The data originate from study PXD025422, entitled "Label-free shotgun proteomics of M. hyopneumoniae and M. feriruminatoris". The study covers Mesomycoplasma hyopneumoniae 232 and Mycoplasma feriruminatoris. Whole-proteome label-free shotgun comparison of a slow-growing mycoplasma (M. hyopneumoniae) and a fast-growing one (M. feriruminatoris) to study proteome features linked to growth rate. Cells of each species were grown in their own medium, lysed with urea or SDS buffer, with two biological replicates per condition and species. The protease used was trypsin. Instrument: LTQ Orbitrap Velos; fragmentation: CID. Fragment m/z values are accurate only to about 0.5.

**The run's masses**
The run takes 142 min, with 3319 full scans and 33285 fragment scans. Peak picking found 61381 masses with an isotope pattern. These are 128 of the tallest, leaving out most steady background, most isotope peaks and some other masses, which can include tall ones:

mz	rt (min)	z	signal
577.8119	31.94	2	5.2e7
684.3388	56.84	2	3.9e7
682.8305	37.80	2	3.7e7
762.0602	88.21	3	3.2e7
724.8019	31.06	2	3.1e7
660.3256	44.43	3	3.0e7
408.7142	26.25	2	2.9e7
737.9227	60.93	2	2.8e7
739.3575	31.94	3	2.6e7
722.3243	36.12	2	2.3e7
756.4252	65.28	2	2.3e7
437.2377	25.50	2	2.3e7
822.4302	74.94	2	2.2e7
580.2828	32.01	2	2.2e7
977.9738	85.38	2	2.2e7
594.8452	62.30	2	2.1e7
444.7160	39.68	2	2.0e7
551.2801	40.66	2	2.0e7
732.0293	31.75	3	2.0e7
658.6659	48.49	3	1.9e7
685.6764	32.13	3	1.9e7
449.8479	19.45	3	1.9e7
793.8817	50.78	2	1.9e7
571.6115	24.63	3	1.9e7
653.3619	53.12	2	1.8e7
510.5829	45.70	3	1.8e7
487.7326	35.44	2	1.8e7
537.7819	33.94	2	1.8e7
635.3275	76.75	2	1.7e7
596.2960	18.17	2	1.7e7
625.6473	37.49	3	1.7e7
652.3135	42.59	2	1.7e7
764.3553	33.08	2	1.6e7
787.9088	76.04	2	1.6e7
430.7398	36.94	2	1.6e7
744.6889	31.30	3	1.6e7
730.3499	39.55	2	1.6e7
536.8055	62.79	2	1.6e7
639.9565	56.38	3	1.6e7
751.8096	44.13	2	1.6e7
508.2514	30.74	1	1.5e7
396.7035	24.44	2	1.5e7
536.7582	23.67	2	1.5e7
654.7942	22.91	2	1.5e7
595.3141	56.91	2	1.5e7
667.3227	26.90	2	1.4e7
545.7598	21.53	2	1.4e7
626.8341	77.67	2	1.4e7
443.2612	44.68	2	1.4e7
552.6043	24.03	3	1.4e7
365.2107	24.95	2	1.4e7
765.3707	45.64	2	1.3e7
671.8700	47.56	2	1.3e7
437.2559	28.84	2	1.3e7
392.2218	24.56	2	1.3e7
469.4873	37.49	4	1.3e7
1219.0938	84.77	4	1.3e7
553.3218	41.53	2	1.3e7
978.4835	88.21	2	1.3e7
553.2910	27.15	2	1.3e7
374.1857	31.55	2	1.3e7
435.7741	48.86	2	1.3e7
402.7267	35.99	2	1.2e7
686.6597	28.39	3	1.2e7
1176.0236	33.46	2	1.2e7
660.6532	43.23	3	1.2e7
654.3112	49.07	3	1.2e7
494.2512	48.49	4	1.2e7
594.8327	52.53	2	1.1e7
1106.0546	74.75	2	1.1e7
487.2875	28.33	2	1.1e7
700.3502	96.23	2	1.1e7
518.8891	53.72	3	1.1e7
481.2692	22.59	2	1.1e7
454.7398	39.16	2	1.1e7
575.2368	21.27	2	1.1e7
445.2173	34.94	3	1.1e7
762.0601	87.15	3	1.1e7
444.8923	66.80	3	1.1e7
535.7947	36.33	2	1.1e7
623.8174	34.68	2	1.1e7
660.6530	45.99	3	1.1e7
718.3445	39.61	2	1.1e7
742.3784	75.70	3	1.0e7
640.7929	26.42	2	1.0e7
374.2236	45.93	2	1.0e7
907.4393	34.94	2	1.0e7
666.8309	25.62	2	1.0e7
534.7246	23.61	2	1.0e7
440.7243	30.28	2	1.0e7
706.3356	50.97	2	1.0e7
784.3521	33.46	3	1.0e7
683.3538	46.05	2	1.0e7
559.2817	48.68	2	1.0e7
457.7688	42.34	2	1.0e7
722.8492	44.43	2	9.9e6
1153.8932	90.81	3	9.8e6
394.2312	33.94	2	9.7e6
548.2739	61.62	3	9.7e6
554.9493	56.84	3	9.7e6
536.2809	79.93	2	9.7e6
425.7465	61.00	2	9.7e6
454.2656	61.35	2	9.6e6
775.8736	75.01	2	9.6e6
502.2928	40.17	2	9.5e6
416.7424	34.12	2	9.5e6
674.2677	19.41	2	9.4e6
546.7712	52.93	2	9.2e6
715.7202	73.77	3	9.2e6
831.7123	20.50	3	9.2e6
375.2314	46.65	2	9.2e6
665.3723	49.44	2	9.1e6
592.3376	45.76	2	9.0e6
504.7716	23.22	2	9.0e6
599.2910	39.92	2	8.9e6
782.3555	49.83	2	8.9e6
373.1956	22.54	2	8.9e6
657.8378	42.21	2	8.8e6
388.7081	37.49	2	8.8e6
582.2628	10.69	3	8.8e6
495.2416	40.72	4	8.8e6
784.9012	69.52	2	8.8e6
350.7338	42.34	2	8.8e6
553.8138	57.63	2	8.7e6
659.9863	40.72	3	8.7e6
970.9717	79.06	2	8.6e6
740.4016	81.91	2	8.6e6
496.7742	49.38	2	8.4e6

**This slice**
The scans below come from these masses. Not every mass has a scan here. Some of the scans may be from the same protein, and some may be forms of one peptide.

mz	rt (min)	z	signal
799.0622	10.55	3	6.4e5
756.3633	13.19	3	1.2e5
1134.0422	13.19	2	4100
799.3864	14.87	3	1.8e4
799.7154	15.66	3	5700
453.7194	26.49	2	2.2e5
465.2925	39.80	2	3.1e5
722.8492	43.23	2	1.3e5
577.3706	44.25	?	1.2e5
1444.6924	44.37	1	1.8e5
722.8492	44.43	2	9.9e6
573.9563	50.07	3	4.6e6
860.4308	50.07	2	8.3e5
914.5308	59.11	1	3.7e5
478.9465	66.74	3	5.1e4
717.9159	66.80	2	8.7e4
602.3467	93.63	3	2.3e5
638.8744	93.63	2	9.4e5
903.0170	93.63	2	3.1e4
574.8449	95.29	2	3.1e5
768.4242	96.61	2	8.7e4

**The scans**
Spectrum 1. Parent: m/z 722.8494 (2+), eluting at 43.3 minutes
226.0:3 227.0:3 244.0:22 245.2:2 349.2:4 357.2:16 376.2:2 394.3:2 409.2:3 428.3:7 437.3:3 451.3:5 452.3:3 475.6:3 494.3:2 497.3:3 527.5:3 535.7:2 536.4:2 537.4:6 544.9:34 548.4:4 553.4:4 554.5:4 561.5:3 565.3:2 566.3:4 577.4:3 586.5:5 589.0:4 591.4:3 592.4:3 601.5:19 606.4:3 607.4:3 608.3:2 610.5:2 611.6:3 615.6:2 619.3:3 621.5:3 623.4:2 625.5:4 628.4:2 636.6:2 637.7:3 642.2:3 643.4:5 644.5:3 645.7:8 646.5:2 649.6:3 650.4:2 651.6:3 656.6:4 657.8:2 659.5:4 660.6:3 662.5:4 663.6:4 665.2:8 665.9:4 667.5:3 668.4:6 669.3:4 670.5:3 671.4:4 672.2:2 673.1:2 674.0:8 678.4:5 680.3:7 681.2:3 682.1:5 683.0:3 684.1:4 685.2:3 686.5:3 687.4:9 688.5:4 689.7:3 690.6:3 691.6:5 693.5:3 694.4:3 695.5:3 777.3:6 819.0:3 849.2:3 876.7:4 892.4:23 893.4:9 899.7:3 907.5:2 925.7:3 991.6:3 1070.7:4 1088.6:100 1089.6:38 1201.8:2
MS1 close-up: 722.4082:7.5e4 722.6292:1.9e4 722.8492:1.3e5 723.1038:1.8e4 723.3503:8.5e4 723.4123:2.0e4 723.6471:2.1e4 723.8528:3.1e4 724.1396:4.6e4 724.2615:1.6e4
First choice: DQIPVDGSGNISDK
Probability correct: 99%
Protein: Uncharacterized protein (mhp493, Q600G2, Mesomycoplasma hyopneumoniae)
Matched peaks: y11 (1088.6), y11 13C (1089.6), y11++ (544.9), y9 (892.4), b2 (244.0), y12++ (601.5), b3 (357.2), y9 13C (893.4), y8 (777.3), b6 (668.4), b5 (553.4), y3 (349.2), b2-NH3 (227.0), b4-NH3 (437.3), b2-H2O (226.0), y10 (991.6)

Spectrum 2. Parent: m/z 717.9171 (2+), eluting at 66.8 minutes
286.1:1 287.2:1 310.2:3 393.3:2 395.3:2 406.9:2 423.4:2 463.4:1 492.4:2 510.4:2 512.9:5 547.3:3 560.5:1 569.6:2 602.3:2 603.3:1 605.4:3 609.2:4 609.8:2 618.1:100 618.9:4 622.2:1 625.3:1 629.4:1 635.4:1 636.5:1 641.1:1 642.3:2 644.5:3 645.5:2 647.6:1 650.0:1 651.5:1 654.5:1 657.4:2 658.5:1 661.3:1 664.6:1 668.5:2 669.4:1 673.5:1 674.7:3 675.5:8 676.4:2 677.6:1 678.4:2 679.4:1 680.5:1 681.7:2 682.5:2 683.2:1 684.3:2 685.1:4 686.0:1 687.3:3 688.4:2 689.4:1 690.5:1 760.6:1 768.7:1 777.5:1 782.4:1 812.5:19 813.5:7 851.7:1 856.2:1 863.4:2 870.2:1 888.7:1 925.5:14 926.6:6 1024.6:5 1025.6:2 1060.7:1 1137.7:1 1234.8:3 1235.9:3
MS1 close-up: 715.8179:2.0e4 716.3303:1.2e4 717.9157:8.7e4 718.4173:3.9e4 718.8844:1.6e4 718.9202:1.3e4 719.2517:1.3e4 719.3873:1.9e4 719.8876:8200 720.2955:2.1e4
First choice: SIPLVIHQQMLR
Probability correct: 99%
Protein: Uncharacterized protein (mhp493, Q600G2, Mesomycoplasma hyopneumoniae)
Matched peaks: y10++ (618.1), y6 (812.5), y7 (925.5), y5 (675.5), y6 13C (813.5), y7 13C (926.6), y8++ (512.9), y8 (1024.6), y10 (1234.8), b6-H2O (605.4), y11++ (674.7), y4 (547.3), y10 13C (1235.9), y5 13C (676.4), y8 13C (1025.6), b5-H2O (492.4)

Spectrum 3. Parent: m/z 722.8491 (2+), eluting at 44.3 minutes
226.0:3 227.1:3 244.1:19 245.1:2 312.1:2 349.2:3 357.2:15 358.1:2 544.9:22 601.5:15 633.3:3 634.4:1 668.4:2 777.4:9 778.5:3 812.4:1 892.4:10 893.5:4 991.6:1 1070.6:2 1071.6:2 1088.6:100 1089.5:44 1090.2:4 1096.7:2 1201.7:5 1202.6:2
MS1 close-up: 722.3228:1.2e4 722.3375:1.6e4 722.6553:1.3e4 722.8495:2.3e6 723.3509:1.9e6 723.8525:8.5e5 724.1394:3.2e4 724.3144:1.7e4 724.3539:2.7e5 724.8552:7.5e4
The same precursor as scan 1. The peaks in common include scan 1's b3, b6, y3, y8, y9, y11, y11++ and y12++.
First choice: DQIPVDGSGNISDK
Probability correct: 99%
Protein: Uncharacterized protein (mhp493, Q600G2, Mesomycoplasma hyopneumoniae)
Matched peaks: y11 (1088.6), y11 13C (1089.5), y11++ (544.9), b2 (244.1), b3 (357.2), y12++ (601.5), y9 (892.4), y8 (777.4), y12 (1201.7), y9 13C (893.5), b2-NH3 (227.1), y8 13C (778.5), y6 (633.3), y3 (349.2), b2-H2O (226.0), b11 (1096.7), y11-NH3 (1071.6), y12 13C (1202.6), y11-H2O (1070.6), b6 (668.4), b3 13C (358.1), b8 (812.4), y6 13C (634.4)

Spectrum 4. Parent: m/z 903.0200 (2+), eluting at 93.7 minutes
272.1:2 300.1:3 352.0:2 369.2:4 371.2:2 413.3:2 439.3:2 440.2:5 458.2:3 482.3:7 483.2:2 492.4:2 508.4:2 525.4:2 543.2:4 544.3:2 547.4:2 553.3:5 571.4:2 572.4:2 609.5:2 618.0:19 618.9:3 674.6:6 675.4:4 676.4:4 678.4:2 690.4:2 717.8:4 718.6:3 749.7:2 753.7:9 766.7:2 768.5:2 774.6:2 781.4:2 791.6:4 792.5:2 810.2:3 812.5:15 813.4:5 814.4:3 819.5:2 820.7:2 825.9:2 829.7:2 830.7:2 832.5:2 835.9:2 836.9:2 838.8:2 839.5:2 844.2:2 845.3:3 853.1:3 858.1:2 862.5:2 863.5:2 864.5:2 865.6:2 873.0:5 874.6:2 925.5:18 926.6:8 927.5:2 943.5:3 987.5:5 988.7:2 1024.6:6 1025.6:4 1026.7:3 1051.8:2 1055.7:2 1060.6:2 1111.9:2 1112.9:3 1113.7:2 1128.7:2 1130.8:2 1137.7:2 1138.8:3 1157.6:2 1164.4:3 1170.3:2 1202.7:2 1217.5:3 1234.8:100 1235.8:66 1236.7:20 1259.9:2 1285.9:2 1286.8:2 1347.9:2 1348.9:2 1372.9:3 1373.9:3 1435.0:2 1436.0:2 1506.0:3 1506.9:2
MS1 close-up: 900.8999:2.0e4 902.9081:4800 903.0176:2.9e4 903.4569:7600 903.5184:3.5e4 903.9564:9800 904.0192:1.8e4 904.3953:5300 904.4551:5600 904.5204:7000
Compared with scan 2, this peptide measures about 370.21 Da heavier. The peaks in common include that scan's y4, y5, y6, y7, y8, y10, y10++ and y11++.
First choice: WLASIPLVIHQQMLR
Probability correct: 99%
Protein: Uncharacterized protein (mhp493, Q600G2, Mesomycoplasma hyopneumoniae)
Matched peaks: y10 (1234.8), y10 13C (1235.8), y10++ (618.0), y7 (925.5), y6 (812.5), y13++ (753.7), y7 13C (926.6), y11++ (674.6), y8 (1024.6), y6 13C (813.4), b4-H2O (440.2), b5-H2O (553.3), y5 (675.4), y8 13C (1025.6), y13 (1506.0), b4 (458.2), y14++ (810.2), b2 (300.1), y11 (1347.9), y4 (547.4), b5 (571.4), b10 (1130.8), y13 13C (1506.9), y11 13C (1348.9)

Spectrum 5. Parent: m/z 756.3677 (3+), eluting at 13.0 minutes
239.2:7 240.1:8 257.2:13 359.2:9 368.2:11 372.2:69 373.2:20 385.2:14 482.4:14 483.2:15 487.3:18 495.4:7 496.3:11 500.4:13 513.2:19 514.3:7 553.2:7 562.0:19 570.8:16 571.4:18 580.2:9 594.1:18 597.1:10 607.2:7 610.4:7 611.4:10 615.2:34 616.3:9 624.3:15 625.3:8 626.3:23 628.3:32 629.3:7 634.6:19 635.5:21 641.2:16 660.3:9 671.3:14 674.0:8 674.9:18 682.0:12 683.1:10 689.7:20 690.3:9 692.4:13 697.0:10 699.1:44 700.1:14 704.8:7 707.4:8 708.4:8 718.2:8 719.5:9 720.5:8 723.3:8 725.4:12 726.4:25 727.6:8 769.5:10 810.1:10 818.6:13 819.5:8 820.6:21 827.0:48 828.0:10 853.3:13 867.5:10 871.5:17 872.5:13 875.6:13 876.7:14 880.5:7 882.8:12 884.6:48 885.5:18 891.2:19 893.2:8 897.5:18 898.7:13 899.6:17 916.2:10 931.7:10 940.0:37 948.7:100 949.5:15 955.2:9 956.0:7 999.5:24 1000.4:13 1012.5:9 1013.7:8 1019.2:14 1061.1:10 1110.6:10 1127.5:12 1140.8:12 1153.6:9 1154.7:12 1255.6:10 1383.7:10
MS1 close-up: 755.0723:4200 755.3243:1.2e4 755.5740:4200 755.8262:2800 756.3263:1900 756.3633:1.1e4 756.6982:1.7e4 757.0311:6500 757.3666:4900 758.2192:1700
First choice: TEQQQQQQQQQQQQQPQK
Probability correct: 90%
Protein: Uncharacterized protein (mhp493, Q600G2, Mesomycoplasma hyopneumoniae)
Matched peaks: b15++ (948.7), y3 (372.2), y13++ (827.0), y7 or b14++ (884.6), y11++ (699.1), b5 (615.2), y5 (628.3), b6-NH3 (726.4), b8 (999.5), b13++ (820.6), y3 13C (373.2), y14++ (891.2), b4 (487.3), b7 (871.5), y9++ (570.8), y16++ (1019.2), y2-H2O (257.2), b8 13C (1000.4), y4 (500.4), b11++ (692.4), b7-H2O (853.3), b9 (1127.5), y9 (1140.8), b6-H2O (725.4), y5-NH3 (611.4), b10 (1255.6), b17++ (1061.1), b11 (1383.7), b5 13C (616.3), b3 (359.2), y15++ (955.2), y8 (1012.5), y5-H2O (610.4), y5 13C (629.3)

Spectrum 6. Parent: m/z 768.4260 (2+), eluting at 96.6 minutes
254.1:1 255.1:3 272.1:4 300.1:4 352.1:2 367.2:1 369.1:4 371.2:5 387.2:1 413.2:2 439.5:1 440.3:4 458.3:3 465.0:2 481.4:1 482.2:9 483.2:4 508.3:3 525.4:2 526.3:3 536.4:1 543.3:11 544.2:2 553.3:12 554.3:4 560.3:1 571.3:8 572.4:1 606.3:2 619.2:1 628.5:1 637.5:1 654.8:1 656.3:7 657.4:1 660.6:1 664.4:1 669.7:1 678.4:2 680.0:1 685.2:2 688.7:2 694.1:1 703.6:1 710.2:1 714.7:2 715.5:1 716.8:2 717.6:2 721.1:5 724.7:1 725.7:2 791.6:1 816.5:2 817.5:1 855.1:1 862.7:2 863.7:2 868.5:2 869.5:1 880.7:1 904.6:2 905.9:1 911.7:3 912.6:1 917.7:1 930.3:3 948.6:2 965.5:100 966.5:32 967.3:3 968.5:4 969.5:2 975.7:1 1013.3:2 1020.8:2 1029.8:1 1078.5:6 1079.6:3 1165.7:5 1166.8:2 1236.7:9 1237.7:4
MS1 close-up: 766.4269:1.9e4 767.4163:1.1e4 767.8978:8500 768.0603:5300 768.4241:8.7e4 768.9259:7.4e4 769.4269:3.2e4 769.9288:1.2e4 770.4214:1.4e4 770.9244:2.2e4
Relative to scan 4, the neutral mass is about 269.19 Da lighter. Shared peaks include scan 4's b2, b4 and b5. Shifted by that mass: scan 4's y6 to 543.3 (y4 here), y7 to 656.3 (y5 here), y10 to 965.5 (y8 here), y11 to 1078.5 (y9 here), y13 to 1236.7 (y11 here).
First choice: WLASIPLVIHQQM
Probability correct: 99%
Protein: Uncharacterized protein (mhp493, Q600G2, Mesomycoplasma hyopneumoniae)
Matched peaks: y8 (965.5), y8 13C (966.5), b5-H2O (553.3), y4 (543.3), y11 (1236.7), b5 (571.3), y5 (656.3), y9 (1078.5), y10 (1165.7), b3 (371.2), y11 13C (1237.7), b4-H2O (440.3), a2 (272.1), b2 (300.1), y4-NH3 (526.3), b4 (458.3), y9 13C (1079.6), b8-H2O (862.7), y8-NH3 (948.6), y10 13C (1166.8), y4 13C (544.2), b5 13C (572.4), y5 13C (657.4)

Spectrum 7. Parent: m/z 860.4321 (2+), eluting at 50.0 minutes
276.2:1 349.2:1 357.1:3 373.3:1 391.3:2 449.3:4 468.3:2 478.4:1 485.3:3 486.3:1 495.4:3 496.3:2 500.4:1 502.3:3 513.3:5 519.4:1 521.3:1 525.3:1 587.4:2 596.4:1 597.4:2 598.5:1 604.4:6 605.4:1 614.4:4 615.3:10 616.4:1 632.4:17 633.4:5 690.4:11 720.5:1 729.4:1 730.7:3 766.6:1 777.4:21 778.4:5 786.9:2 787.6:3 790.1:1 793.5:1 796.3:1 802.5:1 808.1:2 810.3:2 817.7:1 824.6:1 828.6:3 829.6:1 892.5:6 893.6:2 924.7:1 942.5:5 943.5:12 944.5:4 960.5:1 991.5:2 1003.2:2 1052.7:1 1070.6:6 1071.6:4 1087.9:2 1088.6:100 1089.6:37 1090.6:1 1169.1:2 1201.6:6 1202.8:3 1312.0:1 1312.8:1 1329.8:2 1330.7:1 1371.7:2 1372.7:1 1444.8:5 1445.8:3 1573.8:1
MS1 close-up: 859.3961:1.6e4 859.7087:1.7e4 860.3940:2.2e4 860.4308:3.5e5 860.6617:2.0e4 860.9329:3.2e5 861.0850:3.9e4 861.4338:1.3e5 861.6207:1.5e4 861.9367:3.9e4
Relative to scan 1, this peptide measures about 275.17 Da heavier. Recurring here: that scan's y8, y9 and y11. Moved by the same mass: that scan's b3 to 632.4 (b5 here), b5 to 828.6 (b7 here), b6 to 943.5 (b8 here).
First choice: FKDQIPVDGSGNISDK
Probability correct: 99%
Protein: Uncharacterized protein (mhp493, Q600G2, Mesomycoplasma hyopneumoniae)
Matched peaks: y11 (1088.6), y11 13C (1089.6), y8 (777.4), b5 (632.4), b8 (943.5), b5-NH3 or y6-H2O (615.3), a5 (604.4), y9 (892.5), y12 (1201.6), y14 (1444.8), y8 13C (778.4), b5-H2O (614.4), b8 13C (944.5), b7 (828.6), b4-NH3 (502.3), y12 13C (1202.8), y14 13C (1445.8), b3 (391.3), y9 13C (893.6), b7 13C (829.6)

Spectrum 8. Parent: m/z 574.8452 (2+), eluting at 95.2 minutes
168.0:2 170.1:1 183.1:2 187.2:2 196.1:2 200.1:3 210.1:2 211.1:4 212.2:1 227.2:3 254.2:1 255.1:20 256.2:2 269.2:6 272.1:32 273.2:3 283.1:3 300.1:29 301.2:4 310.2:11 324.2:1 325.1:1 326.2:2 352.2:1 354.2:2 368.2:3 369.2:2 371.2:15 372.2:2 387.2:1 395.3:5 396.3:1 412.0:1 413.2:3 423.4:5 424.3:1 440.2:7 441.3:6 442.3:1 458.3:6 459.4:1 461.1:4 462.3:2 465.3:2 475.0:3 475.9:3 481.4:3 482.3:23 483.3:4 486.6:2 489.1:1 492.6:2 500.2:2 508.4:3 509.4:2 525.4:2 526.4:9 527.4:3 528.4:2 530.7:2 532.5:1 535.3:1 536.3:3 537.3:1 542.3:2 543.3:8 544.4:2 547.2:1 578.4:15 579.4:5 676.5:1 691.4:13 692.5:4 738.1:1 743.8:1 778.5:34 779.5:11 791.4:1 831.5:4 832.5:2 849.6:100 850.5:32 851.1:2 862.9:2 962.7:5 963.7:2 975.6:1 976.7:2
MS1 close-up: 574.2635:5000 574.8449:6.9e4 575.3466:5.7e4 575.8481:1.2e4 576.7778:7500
Against scan 6, this peptide measures about 387.16 Da lighter. Shared peaks include that scan's b2, b3 and b4. Shifted by that mass: scan 6's y5 to 269.2 (y2 here), y8 to 578.4 (y5 here), y9 to 691.4 (y6 here), y10 to 778.5 (y7 here), y11 to 849.6 (y8 here).
First choice: WLASIPLVIH
Probability correct: 99%
Protein: Uncharacterized protein (mhp493, Q600G2, Mesomycoplasma hyopneumoniae)
Matched peaks: y8 (849.6), y7 (778.5), y8 13C (850.5), a2 (272.1), b2 (300.1), y9++ (482.3), y5 (578.4), b3 (371.2), y6 (691.4), y7 13C (779.5), a5 (543.3), b4-H2O (440.2), y2 (269.2), b4 (458.3), y9 (962.7), y5 13C (579.4), y6 13C (692.5), y8-H2O (831.5), y4 (481.4), y3 (368.2), y8-H2O 13C (832.5), b3 13C (372.2), y9 13C (963.7), b4 13C (459.4)

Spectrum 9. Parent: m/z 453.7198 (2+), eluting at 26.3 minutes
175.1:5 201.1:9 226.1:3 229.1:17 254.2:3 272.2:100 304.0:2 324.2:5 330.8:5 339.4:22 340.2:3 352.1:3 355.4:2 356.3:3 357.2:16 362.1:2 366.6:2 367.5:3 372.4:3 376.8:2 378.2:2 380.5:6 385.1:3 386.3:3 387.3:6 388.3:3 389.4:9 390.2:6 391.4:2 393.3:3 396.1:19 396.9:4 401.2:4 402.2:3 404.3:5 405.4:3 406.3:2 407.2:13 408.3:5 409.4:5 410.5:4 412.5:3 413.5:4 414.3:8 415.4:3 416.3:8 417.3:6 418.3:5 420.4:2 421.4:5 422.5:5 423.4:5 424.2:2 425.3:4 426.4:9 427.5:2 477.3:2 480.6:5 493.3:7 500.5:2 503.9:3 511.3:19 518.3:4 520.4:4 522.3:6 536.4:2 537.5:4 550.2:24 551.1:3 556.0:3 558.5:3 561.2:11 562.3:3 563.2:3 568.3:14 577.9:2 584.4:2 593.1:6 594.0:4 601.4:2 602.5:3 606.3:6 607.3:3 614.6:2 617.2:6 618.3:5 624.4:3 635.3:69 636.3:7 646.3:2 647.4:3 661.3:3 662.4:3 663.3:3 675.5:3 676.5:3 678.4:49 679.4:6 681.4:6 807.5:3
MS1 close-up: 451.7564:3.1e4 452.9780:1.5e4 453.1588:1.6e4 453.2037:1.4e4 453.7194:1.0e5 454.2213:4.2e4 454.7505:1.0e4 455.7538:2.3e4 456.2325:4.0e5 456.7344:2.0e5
First choice: VEQYDPR
Probability correct: 99%
Protein: Uncharacterized protein (mhp493, Q600G2, Mesomycoplasma hyopneumoniae)
Matched peaks: y2 (272.2), b5 (635.3), y5 (678.4), y4 (550.2), b2 (229.1), b3 (357.2), a2 (201.1), b5 13C (636.3), y5 13C (679.4), y1 (175.1), y4 13C (551.1), y5-NH3 (661.3)

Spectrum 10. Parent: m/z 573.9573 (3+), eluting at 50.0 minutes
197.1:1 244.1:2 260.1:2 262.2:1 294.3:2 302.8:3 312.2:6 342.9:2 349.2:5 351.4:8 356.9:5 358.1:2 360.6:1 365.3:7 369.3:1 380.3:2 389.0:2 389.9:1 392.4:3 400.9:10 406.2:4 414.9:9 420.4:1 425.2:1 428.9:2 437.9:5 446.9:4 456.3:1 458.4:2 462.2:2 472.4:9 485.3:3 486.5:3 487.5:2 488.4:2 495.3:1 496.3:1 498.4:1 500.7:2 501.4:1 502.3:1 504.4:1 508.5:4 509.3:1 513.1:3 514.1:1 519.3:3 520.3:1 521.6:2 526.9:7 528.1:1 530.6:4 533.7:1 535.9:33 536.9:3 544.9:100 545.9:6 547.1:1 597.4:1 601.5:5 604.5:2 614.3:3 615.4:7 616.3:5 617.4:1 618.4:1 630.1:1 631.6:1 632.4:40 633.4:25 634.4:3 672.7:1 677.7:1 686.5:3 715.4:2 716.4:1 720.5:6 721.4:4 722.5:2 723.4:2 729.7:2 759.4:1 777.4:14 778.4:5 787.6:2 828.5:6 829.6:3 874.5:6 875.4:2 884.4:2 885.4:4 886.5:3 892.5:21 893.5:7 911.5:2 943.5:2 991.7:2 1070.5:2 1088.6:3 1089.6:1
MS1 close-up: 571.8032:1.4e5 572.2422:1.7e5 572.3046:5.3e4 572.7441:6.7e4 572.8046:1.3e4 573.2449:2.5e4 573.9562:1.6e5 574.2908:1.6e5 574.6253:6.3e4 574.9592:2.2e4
The same neutral mass as scan 7, at another charge and at about the same time. Recurring here: that scan's b5, b7, b8, y8, y9 and y11.
First choice: FKDQIPVDGSGNISDK
Probability correct: 99%
Protein: Uncharacterized protein (mhp493, Q600G2, Mesomycoplasma hyopneumoniae)
Matched peaks: y11++ (544.9), b5 (632.4), y6 (633.4), y9 (892.5), y8 (777.4), b8++ (472.4), b7++ (414.9), y9 13C (893.5), b6++ (365.3), b7 (828.5), y7 (720.5), y9-H2O (874.5), y3 (349.2), y8 13C (778.4), y12++ (601.5), y9++ (446.9), y6 13C (634.4), b13++ (686.5), b7 13C (829.6), b4 (519.3), y11 (1088.6), y10 (991.7), b8 (943.5), y11 13C (1089.6), b4 13C (520.3)

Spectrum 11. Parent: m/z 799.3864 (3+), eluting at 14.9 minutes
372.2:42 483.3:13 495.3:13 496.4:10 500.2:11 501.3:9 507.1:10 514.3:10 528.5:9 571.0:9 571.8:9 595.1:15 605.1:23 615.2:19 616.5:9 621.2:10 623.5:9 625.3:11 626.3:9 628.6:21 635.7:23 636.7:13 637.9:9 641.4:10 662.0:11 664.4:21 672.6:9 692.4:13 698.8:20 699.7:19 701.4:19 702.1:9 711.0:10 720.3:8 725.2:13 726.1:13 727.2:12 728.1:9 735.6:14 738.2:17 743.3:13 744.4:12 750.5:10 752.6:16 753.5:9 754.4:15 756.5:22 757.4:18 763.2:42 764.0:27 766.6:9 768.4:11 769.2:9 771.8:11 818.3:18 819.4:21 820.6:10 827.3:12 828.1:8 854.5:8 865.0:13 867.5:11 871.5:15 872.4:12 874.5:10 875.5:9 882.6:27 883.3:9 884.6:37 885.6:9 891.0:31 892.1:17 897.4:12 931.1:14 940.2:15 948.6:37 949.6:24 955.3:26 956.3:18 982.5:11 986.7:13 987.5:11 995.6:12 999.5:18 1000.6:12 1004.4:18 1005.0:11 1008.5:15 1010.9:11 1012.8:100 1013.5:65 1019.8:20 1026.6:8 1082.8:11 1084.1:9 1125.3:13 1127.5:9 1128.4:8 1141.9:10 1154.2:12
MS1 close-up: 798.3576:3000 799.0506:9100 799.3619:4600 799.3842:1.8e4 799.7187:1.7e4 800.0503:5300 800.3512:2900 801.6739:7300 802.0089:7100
First choice: TEQQQQQQQQQQQQQPQ[Deamidated]KK
Probability correct: 25%
Other candidates: TEQQQQQQQQQQQQ[Deamidated]QPQKK (confidence 15%); TEQQQQQQQQQQQQQ[Deamidated]PQKK (confidence 10%); TEQQQQQQQQQQQ[Deamidated]QQPQKK (confidence 5%); another sequence or form (confidence 45%)
Protein: Uncharacterized protein (mhp493, Q600G2, Mesomycoplasma hyopneumoniae), if the peptide is right
Matched peaks for the leading candidate: b6++ (372.2), y12++ (763.2), b14++ (884.6), b15++ (948.6), b12++ (756.5), b5 (615.2), b8 (999.5), b7 (871.5), b11++ (692.4), b6 (743.3), b8 13C (1000.6), b9 (1127.5)

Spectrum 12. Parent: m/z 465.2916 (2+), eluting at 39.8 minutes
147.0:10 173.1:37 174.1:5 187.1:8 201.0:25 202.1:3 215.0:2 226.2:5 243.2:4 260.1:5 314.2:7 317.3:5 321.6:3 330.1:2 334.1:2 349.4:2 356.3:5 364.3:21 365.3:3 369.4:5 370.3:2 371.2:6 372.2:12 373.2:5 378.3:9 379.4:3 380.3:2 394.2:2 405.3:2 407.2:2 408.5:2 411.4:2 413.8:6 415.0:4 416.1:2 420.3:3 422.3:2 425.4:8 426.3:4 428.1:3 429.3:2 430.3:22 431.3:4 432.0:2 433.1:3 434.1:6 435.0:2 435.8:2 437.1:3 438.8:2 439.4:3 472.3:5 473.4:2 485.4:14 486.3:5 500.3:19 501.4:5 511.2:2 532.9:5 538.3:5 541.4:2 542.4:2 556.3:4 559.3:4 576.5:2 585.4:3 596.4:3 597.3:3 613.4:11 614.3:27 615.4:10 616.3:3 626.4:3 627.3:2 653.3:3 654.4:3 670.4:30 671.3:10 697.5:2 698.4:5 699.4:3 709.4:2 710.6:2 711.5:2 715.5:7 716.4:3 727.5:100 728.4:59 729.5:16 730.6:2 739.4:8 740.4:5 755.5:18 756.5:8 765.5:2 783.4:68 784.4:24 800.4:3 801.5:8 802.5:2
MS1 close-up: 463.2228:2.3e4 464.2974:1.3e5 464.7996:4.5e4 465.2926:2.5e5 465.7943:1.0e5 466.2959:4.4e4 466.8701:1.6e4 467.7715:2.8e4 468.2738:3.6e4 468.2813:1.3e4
First choice: TIRELGLK
Probability correct: 99%
Protein: Uncharacterized protein (mhp493, Q600G2, Mesomycoplasma hyopneumoniae)
Matched peaks: b7 (783.4), b6 (670.4), b7 13C (784.4), y4 (430.3), b4 (500.3), a7 (755.5), b5 (613.4), y1 (147.0), b6 13C (671.3), a2 (187.1), y6 (715.5), b3 (371.2), y6-NH3 (698.4), y3 (317.3), b4 13C (501.4), y2 (260.1), y5 (559.3), y4 13C (431.3), y2-NH3 (243.2), y6 13C (716.4), b6-NH3 (653.3), y6-NH3 13C (699.4), y6-H2O (697.5), b7-H2O (765.5), b2 (215.0)

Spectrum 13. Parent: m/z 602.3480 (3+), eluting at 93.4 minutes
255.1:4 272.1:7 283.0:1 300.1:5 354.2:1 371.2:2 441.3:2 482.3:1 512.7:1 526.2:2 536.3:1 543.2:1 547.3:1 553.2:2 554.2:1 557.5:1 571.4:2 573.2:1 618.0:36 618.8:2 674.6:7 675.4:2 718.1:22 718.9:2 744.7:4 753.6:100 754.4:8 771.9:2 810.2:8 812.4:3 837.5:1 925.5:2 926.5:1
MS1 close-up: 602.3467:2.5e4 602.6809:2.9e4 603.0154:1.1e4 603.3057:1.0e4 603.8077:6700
Same neutral mass as scan 4, at another charge and at about the same time. Shared peaks include scan 4's b2, y6, y7, y10++, y11++, y13++ and y14++.
First choice: WLASIPLVIHQQMLR
Probability correct: 99%
Protein: Uncharacterized protein (mhp493, Q600G2, Mesomycoplasma hyopneumoniae)
Matched peaks: y13++ (753.6), y10++ (618.0), y12++ (718.1), y14++ (810.2), a2 (272.1), y11++ (674.6), b2 (300.1), y13-H2O++ (744.7), y6 (812.4), b5-H2O (553.2), y7 (925.5), y7 13C (926.5)

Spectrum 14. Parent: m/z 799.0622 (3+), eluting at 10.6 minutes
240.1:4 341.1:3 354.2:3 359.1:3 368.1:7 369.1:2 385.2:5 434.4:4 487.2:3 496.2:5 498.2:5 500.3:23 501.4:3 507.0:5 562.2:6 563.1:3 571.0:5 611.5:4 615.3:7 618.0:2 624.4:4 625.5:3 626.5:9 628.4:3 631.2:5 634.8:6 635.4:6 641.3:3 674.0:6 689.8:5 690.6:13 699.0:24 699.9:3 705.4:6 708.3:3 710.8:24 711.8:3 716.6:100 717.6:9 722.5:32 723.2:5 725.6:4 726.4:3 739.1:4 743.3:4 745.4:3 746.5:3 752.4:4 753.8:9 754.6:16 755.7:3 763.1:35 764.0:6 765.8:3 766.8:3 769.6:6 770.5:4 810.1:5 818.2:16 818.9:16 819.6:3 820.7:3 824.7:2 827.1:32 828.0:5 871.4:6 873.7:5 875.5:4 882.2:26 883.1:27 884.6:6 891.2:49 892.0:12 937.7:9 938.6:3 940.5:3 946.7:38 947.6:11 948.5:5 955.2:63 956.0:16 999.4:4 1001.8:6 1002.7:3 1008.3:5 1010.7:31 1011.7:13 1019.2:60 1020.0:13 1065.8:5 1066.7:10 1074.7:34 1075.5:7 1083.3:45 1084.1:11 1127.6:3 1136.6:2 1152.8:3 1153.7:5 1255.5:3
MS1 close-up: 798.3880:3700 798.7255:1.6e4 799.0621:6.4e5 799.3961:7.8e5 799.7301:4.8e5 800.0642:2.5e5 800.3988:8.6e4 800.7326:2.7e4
Relative to scan 5, this peptide measures about 128.08 Da heavier. The peaks in common include scan 5's b3, b4, b5, b7, b8, b9 and b10. Moved by the same mass, divided by the ion's charge: that scan's y3 to 500.3 (y4 here), y11++ to 763.1 (y12++ here), y13++ to 891.2 (y14++ here), y14++ to 955.2 (y15++ here), y15++ to 1019.2 (y16++ here).
First choice: TEQQQQQQQQQQQQQPQKK
Probability correct: 99%
Protein: Uncharacterized protein (mhp493, Q600G2, Mesomycoplasma hyopneumoniae)
Matched peaks: y15++ (955.2), y16++ (1019.2), y14++ (891.2), y17++ (1083.3), y12++ (763.1), y17+++ (722.5), y13++ (827.1), y11++ (699.0), y4 (500.3), b5 (615.3), b7 (871.4), y9++ (571.0), b8 (999.4), b6 (743.3), y4 13C (501.4), b4 (487.2), b3 (359.1), b3-H2O (341.1), b9 (1127.6), b10 (1255.5)

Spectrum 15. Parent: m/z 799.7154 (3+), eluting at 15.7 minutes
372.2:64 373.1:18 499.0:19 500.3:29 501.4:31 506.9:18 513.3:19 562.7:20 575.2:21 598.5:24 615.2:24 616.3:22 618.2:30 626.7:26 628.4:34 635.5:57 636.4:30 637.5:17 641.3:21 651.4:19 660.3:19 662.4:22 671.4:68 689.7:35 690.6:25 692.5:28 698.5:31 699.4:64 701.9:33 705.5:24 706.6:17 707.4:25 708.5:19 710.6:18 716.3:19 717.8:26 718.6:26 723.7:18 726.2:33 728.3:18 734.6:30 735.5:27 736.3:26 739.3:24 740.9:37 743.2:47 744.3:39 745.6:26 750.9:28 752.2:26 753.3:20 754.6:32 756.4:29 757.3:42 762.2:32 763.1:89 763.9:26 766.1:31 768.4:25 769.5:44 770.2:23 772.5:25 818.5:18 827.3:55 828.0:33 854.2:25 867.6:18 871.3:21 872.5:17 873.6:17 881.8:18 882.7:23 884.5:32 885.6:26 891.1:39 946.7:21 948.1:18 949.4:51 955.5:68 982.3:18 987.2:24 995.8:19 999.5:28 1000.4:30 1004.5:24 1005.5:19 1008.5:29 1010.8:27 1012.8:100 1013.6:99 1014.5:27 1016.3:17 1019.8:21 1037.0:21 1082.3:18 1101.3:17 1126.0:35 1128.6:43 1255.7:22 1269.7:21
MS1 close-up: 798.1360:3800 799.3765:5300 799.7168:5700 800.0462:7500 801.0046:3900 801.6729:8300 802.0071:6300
First choice: TEQQ[Deamidated]QQQQQQQQ[Deamidated]QQQPQKK
Probability correct: 20%
Other candidates: TEQ[Deamidated]QQQQQQQQQ[Deamidated]QQQPQKK (confidence 15%); TEQQ[Deamidated]QQQQQQ[Deamidated]QQQQQPQKK (confidence 10%); TEQ[Deamidated]QQQQQQQ[Deamidated]QQQQQPQKK (confidence 10%); another sequence or form (confidence 45%)
Protein: Uncharacterized protein (mhp493, Q600G2, Mesomycoplasma hyopneumoniae), if the peptide is right
Matched peaks for the leading candidate: y8 (1013.6), y15++ (955.5), y11++ (699.4), y10++ (635.5), y13++ (827.3), b15++ (949.4), b9 (1128.6), b12++ (757.3), b18++ (1126.0), y5 (628.4), y7 (884.5), y18+++ (766.1), b8 (1000.4), y6 (756.4), y4 (500.3), y8 13C (1014.5), y10 (1269.7), a6 (716.3)

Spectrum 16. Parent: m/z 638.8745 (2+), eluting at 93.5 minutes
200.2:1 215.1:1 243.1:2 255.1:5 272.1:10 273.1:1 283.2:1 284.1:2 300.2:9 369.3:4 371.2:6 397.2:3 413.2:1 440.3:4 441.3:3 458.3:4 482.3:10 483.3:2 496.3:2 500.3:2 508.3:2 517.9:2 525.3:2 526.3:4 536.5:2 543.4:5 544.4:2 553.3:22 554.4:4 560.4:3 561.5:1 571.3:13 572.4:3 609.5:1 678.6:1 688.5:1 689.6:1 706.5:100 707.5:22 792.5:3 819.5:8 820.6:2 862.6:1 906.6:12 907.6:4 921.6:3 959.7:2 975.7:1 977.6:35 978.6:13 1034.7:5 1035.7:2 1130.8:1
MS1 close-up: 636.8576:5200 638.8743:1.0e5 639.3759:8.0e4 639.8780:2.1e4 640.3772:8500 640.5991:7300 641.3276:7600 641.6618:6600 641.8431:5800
Compared with scan 8, this peptide measures about 128.06 Da heavier. Shared peaks include that scan's b2, b3 and b4. Moved by the same mass: that scan's y2 to 397.2 (y3 here), y3 to 496.3 (y4 here), y5 to 706.5 (y6 here), y6 to 819.5 (y7 here), y7 to 906.6 (y8 here).
First choice: WLASIPLVIHQ
Probability correct: 99%
Protein: Uncharacterized protein (mhp493, Q600G2, Mesomycoplasma hyopneumoniae)
Matched peaks: y6 (706.5), y9 (977.6), b5-H2O (553.3), y6 13C (707.5), b5 (571.3), y9 13C (978.6), y8 (906.6), a2 (272.1), b2 (300.2), y7 (819.5), b3 (371.2), a5 (543.4), y8 13C (907.6), b4-H2O (440.3), b5-H2O 13C (554.4), b4 (458.3), y3 (397.2), b5 13C (572.4), y4 (496.3), y2 (284.1), y7 13C (820.6), b9-H2O (975.7)

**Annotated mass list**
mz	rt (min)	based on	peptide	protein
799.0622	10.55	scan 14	TEQQQQQQQQQQQQQPQKK	mhp493
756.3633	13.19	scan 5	TEQQQQQQQQQQQQQPQK	mhp493
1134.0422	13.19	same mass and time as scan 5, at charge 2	TEQQQQQQQQQQQQQPQK	mhp493
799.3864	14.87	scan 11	TEQQQQQQQQQQQQQPQ[Deamidated]KK (only a guess)	mhp493, if the peptide is right
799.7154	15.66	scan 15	TEQQ[Deamidated]QQQQQQQQ[Deamidated]QQQPQKK (only a guess)	mhp493, if the peptide is right
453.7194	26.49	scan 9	VEQYDPR	mhp493
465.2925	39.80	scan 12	TIRELGLK	mhp493
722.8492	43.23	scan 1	DQIPVDGSGNISDK	mhp493
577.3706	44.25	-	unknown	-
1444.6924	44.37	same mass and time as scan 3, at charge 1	DQIPVDGSGNISDK	mhp493
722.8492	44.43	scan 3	DQIPVDGSGNISDK	mhp493
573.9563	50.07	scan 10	FKDQIPVDGSGNISDK	mhp493
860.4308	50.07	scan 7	FKDQIPVDGSGNISDK	mhp493
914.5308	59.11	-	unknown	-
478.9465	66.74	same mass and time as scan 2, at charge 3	SIPLVIHQQMLR	mhp493
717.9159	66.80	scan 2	SIPLVIHQQMLR	mhp493
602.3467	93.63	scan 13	WLASIPLVIHQQMLR	mhp493
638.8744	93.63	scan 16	WLASIPLVIHQ	mhp493
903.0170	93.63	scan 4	WLASIPLVIHQQMLR	mhp493
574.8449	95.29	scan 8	WLASIPLVIH	mhp493
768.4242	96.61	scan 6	WLASIPLVIHQQM	mhp493

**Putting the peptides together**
- Scans 1, 2, 3, 4, 5, 6, 7, 8, 9, 10, 12, 13, 14 and 16: 11 peptides of Uncharacterized protein (mhp493, Q600G2, Mesomycoplasma hyopneumoniae). These scans cover residues 1192-1198, 1211-1241 and 1248-1274 of its 1879 residues. Scans 11 and 15 may belong here too.